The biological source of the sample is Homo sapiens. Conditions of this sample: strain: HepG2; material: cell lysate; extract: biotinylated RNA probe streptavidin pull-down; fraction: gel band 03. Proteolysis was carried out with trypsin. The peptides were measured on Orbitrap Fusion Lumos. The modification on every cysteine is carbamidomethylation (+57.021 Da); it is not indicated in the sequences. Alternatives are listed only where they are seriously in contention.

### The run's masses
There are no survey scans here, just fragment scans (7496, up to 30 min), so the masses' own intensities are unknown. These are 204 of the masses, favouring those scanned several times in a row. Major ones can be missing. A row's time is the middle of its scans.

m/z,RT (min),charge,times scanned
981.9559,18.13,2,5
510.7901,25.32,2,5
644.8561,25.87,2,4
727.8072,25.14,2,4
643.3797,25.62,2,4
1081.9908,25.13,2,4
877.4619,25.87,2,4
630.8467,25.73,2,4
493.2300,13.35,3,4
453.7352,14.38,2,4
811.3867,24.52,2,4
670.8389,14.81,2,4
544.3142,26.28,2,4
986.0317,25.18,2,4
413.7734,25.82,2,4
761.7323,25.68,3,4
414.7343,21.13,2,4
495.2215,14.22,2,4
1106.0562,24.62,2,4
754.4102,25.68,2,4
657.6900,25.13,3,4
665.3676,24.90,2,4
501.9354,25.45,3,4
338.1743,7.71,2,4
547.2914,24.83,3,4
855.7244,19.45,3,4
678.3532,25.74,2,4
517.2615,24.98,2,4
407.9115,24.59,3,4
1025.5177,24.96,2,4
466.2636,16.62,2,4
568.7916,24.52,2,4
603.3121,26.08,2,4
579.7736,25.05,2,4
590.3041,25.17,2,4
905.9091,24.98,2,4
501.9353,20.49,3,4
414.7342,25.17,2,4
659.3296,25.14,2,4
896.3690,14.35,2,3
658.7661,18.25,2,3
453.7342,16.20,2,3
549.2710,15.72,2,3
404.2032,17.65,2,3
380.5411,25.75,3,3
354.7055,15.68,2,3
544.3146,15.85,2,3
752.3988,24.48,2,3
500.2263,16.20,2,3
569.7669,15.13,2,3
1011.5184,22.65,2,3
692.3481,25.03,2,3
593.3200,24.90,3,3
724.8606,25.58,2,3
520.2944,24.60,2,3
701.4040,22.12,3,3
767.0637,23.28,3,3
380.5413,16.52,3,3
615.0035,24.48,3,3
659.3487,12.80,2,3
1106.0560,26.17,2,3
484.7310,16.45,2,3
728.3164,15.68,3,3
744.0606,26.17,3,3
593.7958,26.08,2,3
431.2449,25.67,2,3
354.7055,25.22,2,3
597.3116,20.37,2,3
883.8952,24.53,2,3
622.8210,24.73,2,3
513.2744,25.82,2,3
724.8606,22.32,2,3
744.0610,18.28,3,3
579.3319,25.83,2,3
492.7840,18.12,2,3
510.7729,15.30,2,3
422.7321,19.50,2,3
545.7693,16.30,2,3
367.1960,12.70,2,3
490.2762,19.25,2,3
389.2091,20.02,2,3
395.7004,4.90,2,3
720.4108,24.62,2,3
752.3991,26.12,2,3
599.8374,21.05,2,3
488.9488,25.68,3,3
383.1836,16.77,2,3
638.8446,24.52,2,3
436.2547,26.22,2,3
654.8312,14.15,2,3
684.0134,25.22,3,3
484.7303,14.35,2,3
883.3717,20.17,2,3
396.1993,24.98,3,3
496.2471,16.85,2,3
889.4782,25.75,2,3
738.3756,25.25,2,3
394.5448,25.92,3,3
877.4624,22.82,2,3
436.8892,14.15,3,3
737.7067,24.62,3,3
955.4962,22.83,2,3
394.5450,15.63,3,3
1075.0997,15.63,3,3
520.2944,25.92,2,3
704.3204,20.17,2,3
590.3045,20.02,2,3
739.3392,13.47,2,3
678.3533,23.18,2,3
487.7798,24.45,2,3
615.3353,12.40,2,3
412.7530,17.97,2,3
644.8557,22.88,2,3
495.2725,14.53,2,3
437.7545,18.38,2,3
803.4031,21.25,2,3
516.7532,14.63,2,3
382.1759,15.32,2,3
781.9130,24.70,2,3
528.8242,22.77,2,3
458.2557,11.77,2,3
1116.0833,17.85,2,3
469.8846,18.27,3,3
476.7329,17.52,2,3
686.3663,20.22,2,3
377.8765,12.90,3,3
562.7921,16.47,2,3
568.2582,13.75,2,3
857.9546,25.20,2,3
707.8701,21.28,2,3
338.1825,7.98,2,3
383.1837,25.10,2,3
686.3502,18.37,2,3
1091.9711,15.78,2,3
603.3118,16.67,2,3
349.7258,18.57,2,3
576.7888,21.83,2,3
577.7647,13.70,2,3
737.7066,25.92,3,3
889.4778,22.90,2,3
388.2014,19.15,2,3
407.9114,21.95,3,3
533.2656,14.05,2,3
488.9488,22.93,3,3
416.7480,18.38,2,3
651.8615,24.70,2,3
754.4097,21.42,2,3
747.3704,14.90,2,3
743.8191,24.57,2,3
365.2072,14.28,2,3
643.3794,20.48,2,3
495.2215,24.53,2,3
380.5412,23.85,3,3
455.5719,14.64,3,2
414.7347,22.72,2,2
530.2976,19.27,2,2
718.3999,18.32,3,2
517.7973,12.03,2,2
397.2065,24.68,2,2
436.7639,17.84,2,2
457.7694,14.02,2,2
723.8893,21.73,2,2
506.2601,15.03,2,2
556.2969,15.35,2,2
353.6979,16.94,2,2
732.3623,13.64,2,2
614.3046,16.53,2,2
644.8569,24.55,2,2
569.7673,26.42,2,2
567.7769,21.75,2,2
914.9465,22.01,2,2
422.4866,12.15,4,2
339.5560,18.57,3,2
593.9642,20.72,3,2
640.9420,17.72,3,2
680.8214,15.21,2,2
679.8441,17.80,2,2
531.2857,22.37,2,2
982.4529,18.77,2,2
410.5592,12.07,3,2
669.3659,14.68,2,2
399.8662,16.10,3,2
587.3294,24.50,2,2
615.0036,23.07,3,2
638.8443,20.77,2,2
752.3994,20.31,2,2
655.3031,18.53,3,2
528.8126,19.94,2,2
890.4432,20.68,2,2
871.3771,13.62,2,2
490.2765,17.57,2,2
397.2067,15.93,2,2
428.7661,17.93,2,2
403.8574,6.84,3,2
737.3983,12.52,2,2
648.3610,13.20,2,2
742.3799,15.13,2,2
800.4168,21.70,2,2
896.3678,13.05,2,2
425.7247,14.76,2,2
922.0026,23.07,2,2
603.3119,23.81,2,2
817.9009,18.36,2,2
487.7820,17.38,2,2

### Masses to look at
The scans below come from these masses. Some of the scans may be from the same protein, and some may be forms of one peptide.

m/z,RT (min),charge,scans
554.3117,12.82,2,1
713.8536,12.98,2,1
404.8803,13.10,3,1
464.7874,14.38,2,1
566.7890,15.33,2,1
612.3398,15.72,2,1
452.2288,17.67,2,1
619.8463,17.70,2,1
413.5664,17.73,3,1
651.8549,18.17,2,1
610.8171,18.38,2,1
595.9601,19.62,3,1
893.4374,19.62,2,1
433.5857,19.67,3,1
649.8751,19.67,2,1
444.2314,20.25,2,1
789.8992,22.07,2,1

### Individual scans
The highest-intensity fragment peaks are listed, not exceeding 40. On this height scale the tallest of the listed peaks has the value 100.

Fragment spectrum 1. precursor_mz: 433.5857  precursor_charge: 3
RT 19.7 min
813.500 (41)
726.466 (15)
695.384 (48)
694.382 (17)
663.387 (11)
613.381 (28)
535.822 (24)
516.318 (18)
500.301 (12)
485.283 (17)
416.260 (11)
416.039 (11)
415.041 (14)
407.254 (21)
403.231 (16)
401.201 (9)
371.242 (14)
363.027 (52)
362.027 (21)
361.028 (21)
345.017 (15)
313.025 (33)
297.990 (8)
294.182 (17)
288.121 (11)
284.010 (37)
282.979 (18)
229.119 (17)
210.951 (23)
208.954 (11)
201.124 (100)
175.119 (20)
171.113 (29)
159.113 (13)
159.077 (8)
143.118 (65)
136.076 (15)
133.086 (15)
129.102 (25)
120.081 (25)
Matches:
- DLASVSLKNPVR | 0.99
Source protein: Probable ATP-dependent RNA helicase DDX27 (DDX27, Q96GQ7)
Annotated peaks: 175.119 (y1) | 201.124 (a2) | 229.119 (b2) | 371.242 (y3) | 407.254 (y7^2) | 485.283 (y4) | 500.301 (y9^2) | 535.822 (y10^2) | 613.381 (y5) | 726.466 (y6) | 813.500 (y7)

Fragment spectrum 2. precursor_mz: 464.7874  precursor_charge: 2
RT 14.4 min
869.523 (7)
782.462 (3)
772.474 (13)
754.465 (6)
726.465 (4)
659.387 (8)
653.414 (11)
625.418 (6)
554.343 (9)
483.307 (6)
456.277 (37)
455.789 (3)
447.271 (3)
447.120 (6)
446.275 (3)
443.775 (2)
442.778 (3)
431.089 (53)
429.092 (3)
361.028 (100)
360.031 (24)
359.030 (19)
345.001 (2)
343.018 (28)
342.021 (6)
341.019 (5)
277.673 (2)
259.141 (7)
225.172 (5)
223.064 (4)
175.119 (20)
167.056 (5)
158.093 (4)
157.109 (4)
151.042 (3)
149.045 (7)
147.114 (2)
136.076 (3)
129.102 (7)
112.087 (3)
Matches:
- RINVAVTR | 0.99
Source protein: DNA-binding protein SMUBP-2 (IGHMBP2, P38935)
Annotated peaks: 112.087 (imm R-17) | 157.109 (y1-18) | 158.093 (y1-17) | 175.119 (y1) | 259.141 (y2-17) | 277.673 (b5^2) | 446.275 (y4) | 455.789 (precursor-18^2) | 456.277 (precursor-17^2) | 483.307 (b4) | 554.343 (b5) | 625.418 (a6) | 653.414 (b6) | 659.387 (y6) | 726.465 (a7) | 754.465 (b7) | 772.474 (y7)

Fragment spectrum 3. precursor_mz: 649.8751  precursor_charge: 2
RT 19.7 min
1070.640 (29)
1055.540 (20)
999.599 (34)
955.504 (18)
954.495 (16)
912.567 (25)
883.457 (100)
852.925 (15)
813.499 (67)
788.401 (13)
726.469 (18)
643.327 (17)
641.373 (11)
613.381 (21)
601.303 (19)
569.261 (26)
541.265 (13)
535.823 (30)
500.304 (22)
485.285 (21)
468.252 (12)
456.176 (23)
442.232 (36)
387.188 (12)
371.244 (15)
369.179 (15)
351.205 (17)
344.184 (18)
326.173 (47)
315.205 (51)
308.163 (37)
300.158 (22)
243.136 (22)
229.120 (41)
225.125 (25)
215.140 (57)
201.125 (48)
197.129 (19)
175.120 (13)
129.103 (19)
The same neutral mass as scan 1, in a different charge state and at about the same time. Recurring here: that scan's y1, y3, y4, y5, y6, y7, y9^2 and y10^2.
Matches:
- DLASVSLKNPVR | 0.99
Source protein: Probable ATP-dependent RNA helicase DDX27 (DDX27, Q96GQ7)
Annotated peaks: 175.120 (y1) | 197.129 (int PV) | 201.125 (a2) | 229.120 (b2) | 300.158 (b3) | 369.179 (b4-18) | 371.244 (y3) | 387.188 (b4) | 468.252 (b5-18) | 485.285 (y4) | 500.304 (y9^2) | 535.823 (y10^2) | 613.381 (y5) | 641.373 (precursor-17^2) | 726.469 (y6) | 813.499 (y7) | 912.567 (y8) | 999.599 (y9) | 1070.640 (y10)
Further peaks fit a co-eluting peptide: ELTAPDENIPAK, charge 2, m/z 649.33; its peaks: 243.136 (b2) | 315.205 (y3) | 344.184 (b3) | 883.457 (y8) | 954.495 (y9) | 1055.540 (y10)

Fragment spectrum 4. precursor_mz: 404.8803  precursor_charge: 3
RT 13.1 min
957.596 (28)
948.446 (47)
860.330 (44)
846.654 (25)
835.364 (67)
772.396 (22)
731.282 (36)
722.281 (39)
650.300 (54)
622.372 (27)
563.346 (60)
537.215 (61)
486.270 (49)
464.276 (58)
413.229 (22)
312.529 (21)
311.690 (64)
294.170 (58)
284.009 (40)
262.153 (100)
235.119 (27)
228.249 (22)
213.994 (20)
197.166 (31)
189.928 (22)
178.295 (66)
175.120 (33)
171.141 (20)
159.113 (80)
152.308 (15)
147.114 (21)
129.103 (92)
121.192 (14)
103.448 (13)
Matches:
- RHVAVICDSR | 0.99
Source protein: DNA-binding protein SMUBP-2 (IGHMBP2, P38935)
Annotated peaks: 175.120 (y1) | 262.153 (y2) | 294.170 (b2) | 464.276 (b4) | 537.215 (y4) | 563.346 (b5) | 650.300 (y5)

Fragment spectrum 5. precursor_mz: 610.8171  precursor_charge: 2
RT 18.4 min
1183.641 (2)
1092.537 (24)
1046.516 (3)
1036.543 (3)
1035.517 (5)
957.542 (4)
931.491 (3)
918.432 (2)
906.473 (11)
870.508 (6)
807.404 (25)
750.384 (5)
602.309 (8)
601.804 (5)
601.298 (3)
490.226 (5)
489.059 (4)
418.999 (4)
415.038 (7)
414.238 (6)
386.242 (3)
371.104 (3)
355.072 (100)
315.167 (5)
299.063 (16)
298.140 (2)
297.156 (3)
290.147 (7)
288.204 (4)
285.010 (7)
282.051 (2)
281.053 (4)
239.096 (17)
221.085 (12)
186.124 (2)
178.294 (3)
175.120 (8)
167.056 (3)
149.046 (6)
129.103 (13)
Matches:
- KGEVGFLAEDR | 0.99
Source protein: DNA-binding protein SMUBP-2 (IGHMBP2, P38935)
Annotated peaks: 175.120 (y1) | 186.124 (b2) | 290.147 (y2) | 297.156 (b3-18) | 298.140 (b3-17) | 315.167 (b3) | 386.242 (a4) | 414.238 (b4) | 490.226 (y4) | 601.298 (b6-17) | 602.309 (precursor-17^2) | 750.384 (y6) | 807.404 (y7) | 906.473 (y8) | 931.491 (b9) | 1035.517 (y9) | 1046.516 (b10) | 1092.537 (y10)

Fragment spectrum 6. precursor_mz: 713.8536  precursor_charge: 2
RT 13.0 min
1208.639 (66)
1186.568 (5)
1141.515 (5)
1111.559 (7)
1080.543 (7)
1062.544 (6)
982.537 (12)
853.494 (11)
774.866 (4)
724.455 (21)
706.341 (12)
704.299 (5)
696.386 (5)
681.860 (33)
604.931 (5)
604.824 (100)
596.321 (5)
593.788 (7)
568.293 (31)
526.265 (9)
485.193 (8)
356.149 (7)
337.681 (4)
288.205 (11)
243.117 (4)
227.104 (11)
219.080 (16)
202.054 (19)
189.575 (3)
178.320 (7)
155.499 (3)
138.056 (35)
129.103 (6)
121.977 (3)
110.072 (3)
Matches:
- AM(ox)PEEEPVRGPAK | 0.90
Source protein: Probable ATP-dependent RNA helicase DDX27 (DDX27, Q96GQ7)
Annotated peaks: 129.103 (y1-18) | 219.080 (b2) | 227.104 (int PE) | 356.149 (int PEE) | 485.193 (int PEEE) | 604.824 (y11^2) | 681.860 (precursor-64^2) | 724.455 (y7) | 853.494 (y8) | 982.537 (y9) | 1111.559 (y10) | 1208.639 (y11)

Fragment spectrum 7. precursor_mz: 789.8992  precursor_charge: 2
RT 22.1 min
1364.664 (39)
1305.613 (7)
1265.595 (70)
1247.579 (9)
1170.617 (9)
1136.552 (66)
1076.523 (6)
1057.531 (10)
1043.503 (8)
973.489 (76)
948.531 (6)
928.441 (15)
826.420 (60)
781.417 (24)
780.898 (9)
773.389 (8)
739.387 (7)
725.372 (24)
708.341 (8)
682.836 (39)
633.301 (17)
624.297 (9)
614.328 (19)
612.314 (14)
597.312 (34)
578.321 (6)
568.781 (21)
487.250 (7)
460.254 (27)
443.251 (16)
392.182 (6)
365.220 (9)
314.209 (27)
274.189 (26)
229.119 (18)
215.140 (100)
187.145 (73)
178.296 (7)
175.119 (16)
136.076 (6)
Matches:
- TLVEYFTQHGEVR | 0.99
Source protein: DNA-binding protein SMUBP-2 (IGHMBP2, P38935)
Annotated peaks: 136.076 (imm Y) | 175.119 (y1) | 187.145 (a2) | 215.140 (b2) | 229.119 (int VE) | 274.189 (y2) | 314.209 (b3) | 392.182 (int VEY) | 443.251 (b4) | 460.254 (y4) | 487.250 (y8^2) | 568.781 (y9^2) | 597.312 (y5) | 624.297 (y10-18^2) | 633.301 (y10^2) | 682.836 (y11^2) | 708.341 (y6-17) | 725.372 (y6) | 780.898 (precursor-18^2) | 826.420 (y7) | 973.489 (y8) | 1136.552 (y9) | 1247.579 (y10-18) | 1265.595 (y10) | 1305.613 (b11) | 1364.664 (y11)

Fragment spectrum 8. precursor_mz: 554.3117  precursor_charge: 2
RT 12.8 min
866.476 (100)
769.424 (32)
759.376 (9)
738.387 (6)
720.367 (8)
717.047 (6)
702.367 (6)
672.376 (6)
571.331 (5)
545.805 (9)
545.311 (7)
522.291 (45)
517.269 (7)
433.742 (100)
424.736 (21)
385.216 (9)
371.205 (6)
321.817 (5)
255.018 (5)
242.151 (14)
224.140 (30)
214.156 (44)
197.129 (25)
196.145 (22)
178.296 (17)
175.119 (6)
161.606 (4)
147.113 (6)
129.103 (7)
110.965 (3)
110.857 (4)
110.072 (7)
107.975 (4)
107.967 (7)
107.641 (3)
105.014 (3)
Matches:
- QLPPTTVSHK | 0.99
Source protein: DNA-binding protein SMUBP-2 (IGHMBP2, P38935)
Annotated peaks: 110.072 (imm H) | 129.103 (y1-18) | 147.113 (y1) | 214.156 (a2) | 224.140 (b2-18) | 242.151 (b2) | 371.205 (y3) | 385.216 (y7^2) | 424.736 (y8-18^2) | 433.742 (y8^2) | 545.311 (precursor-18^2) | 545.805 (precursor-17^2) | 672.376 (y6) | 769.424 (y7) | 866.476 (y8)

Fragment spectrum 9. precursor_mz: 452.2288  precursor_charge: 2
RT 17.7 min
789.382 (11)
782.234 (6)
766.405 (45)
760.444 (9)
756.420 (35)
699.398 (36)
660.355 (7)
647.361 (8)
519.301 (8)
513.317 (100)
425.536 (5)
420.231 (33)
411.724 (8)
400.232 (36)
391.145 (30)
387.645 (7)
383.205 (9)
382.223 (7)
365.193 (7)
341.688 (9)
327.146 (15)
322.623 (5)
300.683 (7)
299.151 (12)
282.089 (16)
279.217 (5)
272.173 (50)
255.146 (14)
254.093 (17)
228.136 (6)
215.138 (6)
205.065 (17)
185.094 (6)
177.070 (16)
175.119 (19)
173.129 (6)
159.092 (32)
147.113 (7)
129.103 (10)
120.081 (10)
Matches:
- M(ox)GWIQPR | 0.99
Source protein: Ribosome biogenesis protein BOP1 (BOP1, Q14137)
Annotated peaks: 159.092 (imm W) | 175.119 (y1) | 177.070 (a2) | 205.065 (b2) | 255.146 (y2-17) | 272.173 (y2) | 327.146 (b3-64) | 341.688 (y5-17^2) | 382.223 (y3-18) | 383.205 (y3-17) | 391.145 (b3) | 400.232 (y3) | 420.231 (precursor-64^2) | 513.317 (y4) | 699.398 (y5) | 756.420 (y6)

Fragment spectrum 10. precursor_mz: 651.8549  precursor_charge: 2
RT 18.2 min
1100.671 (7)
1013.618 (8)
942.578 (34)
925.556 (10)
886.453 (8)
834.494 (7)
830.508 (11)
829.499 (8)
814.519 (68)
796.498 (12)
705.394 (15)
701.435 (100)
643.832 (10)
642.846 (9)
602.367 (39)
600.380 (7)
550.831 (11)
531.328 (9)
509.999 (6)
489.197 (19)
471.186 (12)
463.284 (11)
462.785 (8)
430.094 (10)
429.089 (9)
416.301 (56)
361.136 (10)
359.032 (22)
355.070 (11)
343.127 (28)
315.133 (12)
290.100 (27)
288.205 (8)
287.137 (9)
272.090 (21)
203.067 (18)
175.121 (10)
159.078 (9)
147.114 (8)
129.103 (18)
Matches:
- SDSAQIVADIRK | 0.99
Source protein: DNA-binding protein SMUBP-2 (IGHMBP2, P38935)
Annotated peaks: 129.103 (y1-18) | 147.114 (y1) | 159.078 (int SA) | 203.067 (b2) | 272.090 (b3-18) | 287.137 (int SAQ) | 290.100 (b3) | 343.127 (b4-18) | 361.136 (b4) | 416.301 (y3) | 462.785 (y8-18^2) | 463.284 (y8-17^2) | 471.186 (b5-18) | 489.197 (b5) | 531.328 (y4) | 550.831 (y10^2) | 602.367 (y5) | 701.435 (y6) | 814.519 (y7) | 925.556 (y8-17) | 942.578 (y8) | 1013.618 (y9)

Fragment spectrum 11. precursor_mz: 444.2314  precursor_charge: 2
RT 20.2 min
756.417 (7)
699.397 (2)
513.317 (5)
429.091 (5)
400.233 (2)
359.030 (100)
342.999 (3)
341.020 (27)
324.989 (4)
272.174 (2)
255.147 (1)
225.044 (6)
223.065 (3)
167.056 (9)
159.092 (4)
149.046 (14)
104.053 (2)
Compared with scan 9, the neutral mass is about 15.99 Da lighter. Recurring here: scan 9's y2, y3, y4, y5 and y6.
Matches:
- MGWIQPR | 0.90
Source protein: Ribosome biogenesis protein BOP1 (BOP1, Q14137)
Annotated peaks: 104.053 (imm M) | 159.092 (imm W) | 255.147 (y2-17) | 272.174 (y2) | 400.233 (y3) | 513.317 (y4) | 699.397 (y5) | 756.417 (y6)

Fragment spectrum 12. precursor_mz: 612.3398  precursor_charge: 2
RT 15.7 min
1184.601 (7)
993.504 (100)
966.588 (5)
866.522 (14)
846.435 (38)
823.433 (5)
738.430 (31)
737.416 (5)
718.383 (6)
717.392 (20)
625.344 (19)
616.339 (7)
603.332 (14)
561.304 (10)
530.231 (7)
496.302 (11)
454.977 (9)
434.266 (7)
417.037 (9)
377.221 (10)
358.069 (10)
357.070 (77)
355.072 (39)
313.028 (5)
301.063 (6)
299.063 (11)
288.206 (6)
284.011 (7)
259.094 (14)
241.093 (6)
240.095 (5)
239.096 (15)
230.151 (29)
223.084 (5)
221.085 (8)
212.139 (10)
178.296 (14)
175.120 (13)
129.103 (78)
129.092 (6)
Matches:
- EEVKLEAHIR | 0.99
Source protein: Insulin-like growth factor 2 mRNA-binding protein 3 (IGF2BP3, O00425) (or a close relative)
Annotated peaks: 175.120 (y1) | 259.094 (b2) | 288.206 (y2) | 496.302 (y4) | 625.344 (y5) | 738.430 (y6) | 866.522 (y7)
Further peaks fit a co-eluting peptide: TKFETEQALR, charge 2, m/z 611.82; its peaks: 230.151 (b2) | 377.221 (b3) | 717.392 (y6) | 846.435 (y7) | 993.504 (y8)

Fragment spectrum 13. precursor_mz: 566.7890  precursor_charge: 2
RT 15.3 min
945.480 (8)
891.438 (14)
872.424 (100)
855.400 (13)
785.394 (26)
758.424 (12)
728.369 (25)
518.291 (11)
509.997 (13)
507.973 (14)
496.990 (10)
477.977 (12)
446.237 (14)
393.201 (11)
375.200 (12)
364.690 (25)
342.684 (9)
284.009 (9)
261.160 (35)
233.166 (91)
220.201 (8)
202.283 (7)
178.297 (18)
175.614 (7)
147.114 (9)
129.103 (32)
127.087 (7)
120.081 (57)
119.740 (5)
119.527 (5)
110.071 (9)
Matches:
- LFSGPNAANNK | 0.99
Source protein: Spermatid perinuclear RNA-binding protein (STRBP, Q96SI9)
Annotated peaks: 120.081 (imm F) | 129.103 (y1-18) | 147.114 (y1) | 233.166 (a2) | 261.160 (b2) | 364.690 (y7^2) | 375.200 (y3) | 393.201 (y8^2) | 446.237 (y4) | 728.369 (y7) | 785.394 (y8) | 855.400 (b9-17) | 872.424 (b9)

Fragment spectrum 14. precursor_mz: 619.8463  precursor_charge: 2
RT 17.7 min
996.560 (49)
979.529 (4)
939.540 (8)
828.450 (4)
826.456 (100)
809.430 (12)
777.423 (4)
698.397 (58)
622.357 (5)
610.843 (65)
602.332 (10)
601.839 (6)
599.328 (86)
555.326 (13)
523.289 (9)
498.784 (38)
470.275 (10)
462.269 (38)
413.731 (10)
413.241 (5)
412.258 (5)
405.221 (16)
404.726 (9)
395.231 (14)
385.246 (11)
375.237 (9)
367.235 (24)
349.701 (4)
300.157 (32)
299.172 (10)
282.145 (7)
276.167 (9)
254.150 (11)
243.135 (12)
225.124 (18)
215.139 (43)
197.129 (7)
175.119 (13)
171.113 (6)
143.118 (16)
Matches:
- ELGIQVHSVTR | 0.99
Source protein: Probable ATP-dependent RNA helicase DDX27 (DDX27, Q96GQ7)
Annotated peaks: 143.118 (int LG-28) | 171.113 (int LG) | 175.119 (y1) | 215.139 (a2) | 225.124 (b2-18) | 243.135 (b2) | 276.167 (y2) | 282.145 (b3-18) | 299.172 (int GIQ) | 300.157 (b3) | 349.701 (y6^2) | 375.237 (y3) | 385.246 (a4) | 395.231 (b4-18) | 404.726 (y7-18^2) | 405.221 (y7-17^2) | 412.258 (int LGIQ) | 413.241 (b4) | 413.731 (y7^2) | 462.269 (y4) | 470.275 (y8^2) | 498.784 (y9^2) | 523.289 (b5-18) | 555.326 (y10^2) | 599.328 (y5) | 610.843 (precursor-18^2) | 622.357 (b6-18) | 698.397 (y6) | 777.423 (b7) | 809.430 (y7-17) | 826.456 (y7) | 939.540 (y8) | 979.529 (y9-17) | 996.560 (y9)

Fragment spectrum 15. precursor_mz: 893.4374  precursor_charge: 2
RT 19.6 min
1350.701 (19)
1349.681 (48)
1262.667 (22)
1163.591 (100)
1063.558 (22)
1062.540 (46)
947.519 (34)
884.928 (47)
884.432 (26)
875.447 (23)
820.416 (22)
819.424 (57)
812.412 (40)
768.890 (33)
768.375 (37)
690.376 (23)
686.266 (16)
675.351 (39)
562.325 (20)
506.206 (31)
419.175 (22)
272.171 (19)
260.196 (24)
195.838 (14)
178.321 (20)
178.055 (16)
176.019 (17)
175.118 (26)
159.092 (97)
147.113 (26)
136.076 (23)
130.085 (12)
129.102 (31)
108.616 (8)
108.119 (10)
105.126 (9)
Matches:
- YSWSVTDKEGAGSSALK | 0.99
Source protein: Spermatid perinuclear RNA-binding protein (STRBP, Q96SI9)
Annotated peaks: 129.102 (y1-18) | 130.085 (y1-17) | 136.076 (imm Y) | 147.113 (y1) | 159.092 (imm W) | 260.196 (y2) | 419.175 (b3-18) | 506.206 (b4-18) | 562.325 (y6) | 675.351 (y14^2) | 690.376 (y8) | 768.375 (y15^2) | 819.424 (y9) | 884.432 (precursor-18^2) | 884.928 (precursor-17^2) | 947.519 (y10) | 1062.540 (y11) | 1163.591 (y12) | 1262.667 (y13) | 1349.681 (y14)

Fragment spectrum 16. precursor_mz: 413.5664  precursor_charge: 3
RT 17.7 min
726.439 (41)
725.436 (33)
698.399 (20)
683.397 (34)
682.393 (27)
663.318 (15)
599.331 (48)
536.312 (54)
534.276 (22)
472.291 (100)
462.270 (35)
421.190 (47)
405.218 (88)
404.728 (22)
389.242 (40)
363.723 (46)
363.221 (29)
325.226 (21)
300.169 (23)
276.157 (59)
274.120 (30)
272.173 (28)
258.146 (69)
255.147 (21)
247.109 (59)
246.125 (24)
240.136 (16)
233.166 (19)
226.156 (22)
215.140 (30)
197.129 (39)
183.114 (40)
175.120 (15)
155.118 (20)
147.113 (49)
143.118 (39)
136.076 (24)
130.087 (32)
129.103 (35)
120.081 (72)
Same neutral mass as scan 14, in a different charge state and at about the same time. The peaks in common include that scan's y1, y4, y5 and y6.
Matches:
- ELGIQVHSVTR | 0.90
Source protein: Probable ATP-dependent RNA helicase DDX27 (DDX27, Q96GQ7)
Annotated peaks: 175.120 (y1) | 215.140 (a2) | 300.169 (y5^2) | 404.728 (y7-18^2) | 405.218 (y7-17^2) | 462.270 (y4) | 599.331 (y5) | 698.399 (y6)

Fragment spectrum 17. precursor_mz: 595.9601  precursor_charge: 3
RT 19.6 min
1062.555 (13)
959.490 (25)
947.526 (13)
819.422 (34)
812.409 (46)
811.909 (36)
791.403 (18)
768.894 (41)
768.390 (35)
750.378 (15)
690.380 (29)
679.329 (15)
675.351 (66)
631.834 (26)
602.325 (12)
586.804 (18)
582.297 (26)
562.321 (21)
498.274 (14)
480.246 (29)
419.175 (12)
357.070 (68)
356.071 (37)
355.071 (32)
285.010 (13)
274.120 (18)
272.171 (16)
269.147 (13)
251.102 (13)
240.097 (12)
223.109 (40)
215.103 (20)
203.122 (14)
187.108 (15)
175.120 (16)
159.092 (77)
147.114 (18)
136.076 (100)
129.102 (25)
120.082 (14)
Same neutral mass as scan 15, in a different charge state and at about the same time. Recurring here: scan 15's y1, y6, y8, y9, y10, y11, y14^2 and y15^2.
Matches:
- YSWSVTDKEGAGSSALK | 0.99
Source protein: Spermatid perinuclear RNA-binding protein (STRBP, Q96SI9)
Annotated peaks: 129.102 (y1-18) | 136.076 (imm Y) | 147.114 (y1) | 159.092 (imm W) | 187.108 (int SV) | 223.109 (a2) | 251.102 (b2) | 274.120 (int SW) | 419.175 (b3-18) | 562.321 (y6) | 582.297 (y12^2) | 631.834 (y13^2) | 675.351 (y14^2) | 690.380 (y8) | 768.390 (y15^2) | 768.894 (y15^2 13C) | 811.909 (y16^2) | 812.409 (y16^2 13C) | 819.422 (y9) | 947.526 (y10) | 1062.555 (y11)

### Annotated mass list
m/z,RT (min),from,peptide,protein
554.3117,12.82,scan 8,QLPPTTVSHK,IGHMBP2
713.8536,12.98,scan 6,AM(ox)PEEEPVRGPAK,DDX27
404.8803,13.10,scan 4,RHVAVICDSR,IGHMBP2
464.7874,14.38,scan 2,RINVAVTR,IGHMBP2
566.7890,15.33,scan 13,LFSGPNAANNK,STRBP
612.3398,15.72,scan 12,EEVKLEAHIR,IGF2BP3 (or a close relative)
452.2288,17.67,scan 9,M(ox)GWIQPR,BOP1
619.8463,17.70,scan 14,ELGIQVHSVTR,DDX27
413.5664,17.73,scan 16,ELGIQVHSVTR,DDX27
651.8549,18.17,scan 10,SDSAQIVADIRK,IGHMBP2
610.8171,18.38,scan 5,KGEVGFLAEDR,IGHMBP2
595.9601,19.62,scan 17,YSWSVTDKEGAGSSALK,STRBP
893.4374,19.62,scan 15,YSWSVTDKEGAGSSALK,STRBP
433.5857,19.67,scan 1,DLASVSLKNPVR,DDX27
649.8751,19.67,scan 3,DLASVSLKNPVR,DDX27
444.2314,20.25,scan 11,MGWIQPR,BOP1
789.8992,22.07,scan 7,TLVEYFTQHGEVR,IGHMBP2

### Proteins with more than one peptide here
- Scans 1, 3, 6, 14 and 16: 3 peptides of Probable ATP-dependent RNA helicase DDX27 (DDX27, Q96GQ7). These scans cover residues 269-279, 380-391 and 695-707 of its 765 residues.
- Scans 2, 4, 5, 7, 8 and 10: 6 peptides of DNA-binding protein SMUBP-2 (IGHMBP2, P38935). These scans cover residues 287-298, 403-412, 585-603, 606-615 and 625-637 of its 993 residues.
- Scans 13, 15 and 17: 2 peptides of Spermatid perinuclear RNA-binding protein (STRBP, Q96SI9). These scans cover residues 340-356 and 574-584 of its 672 residues.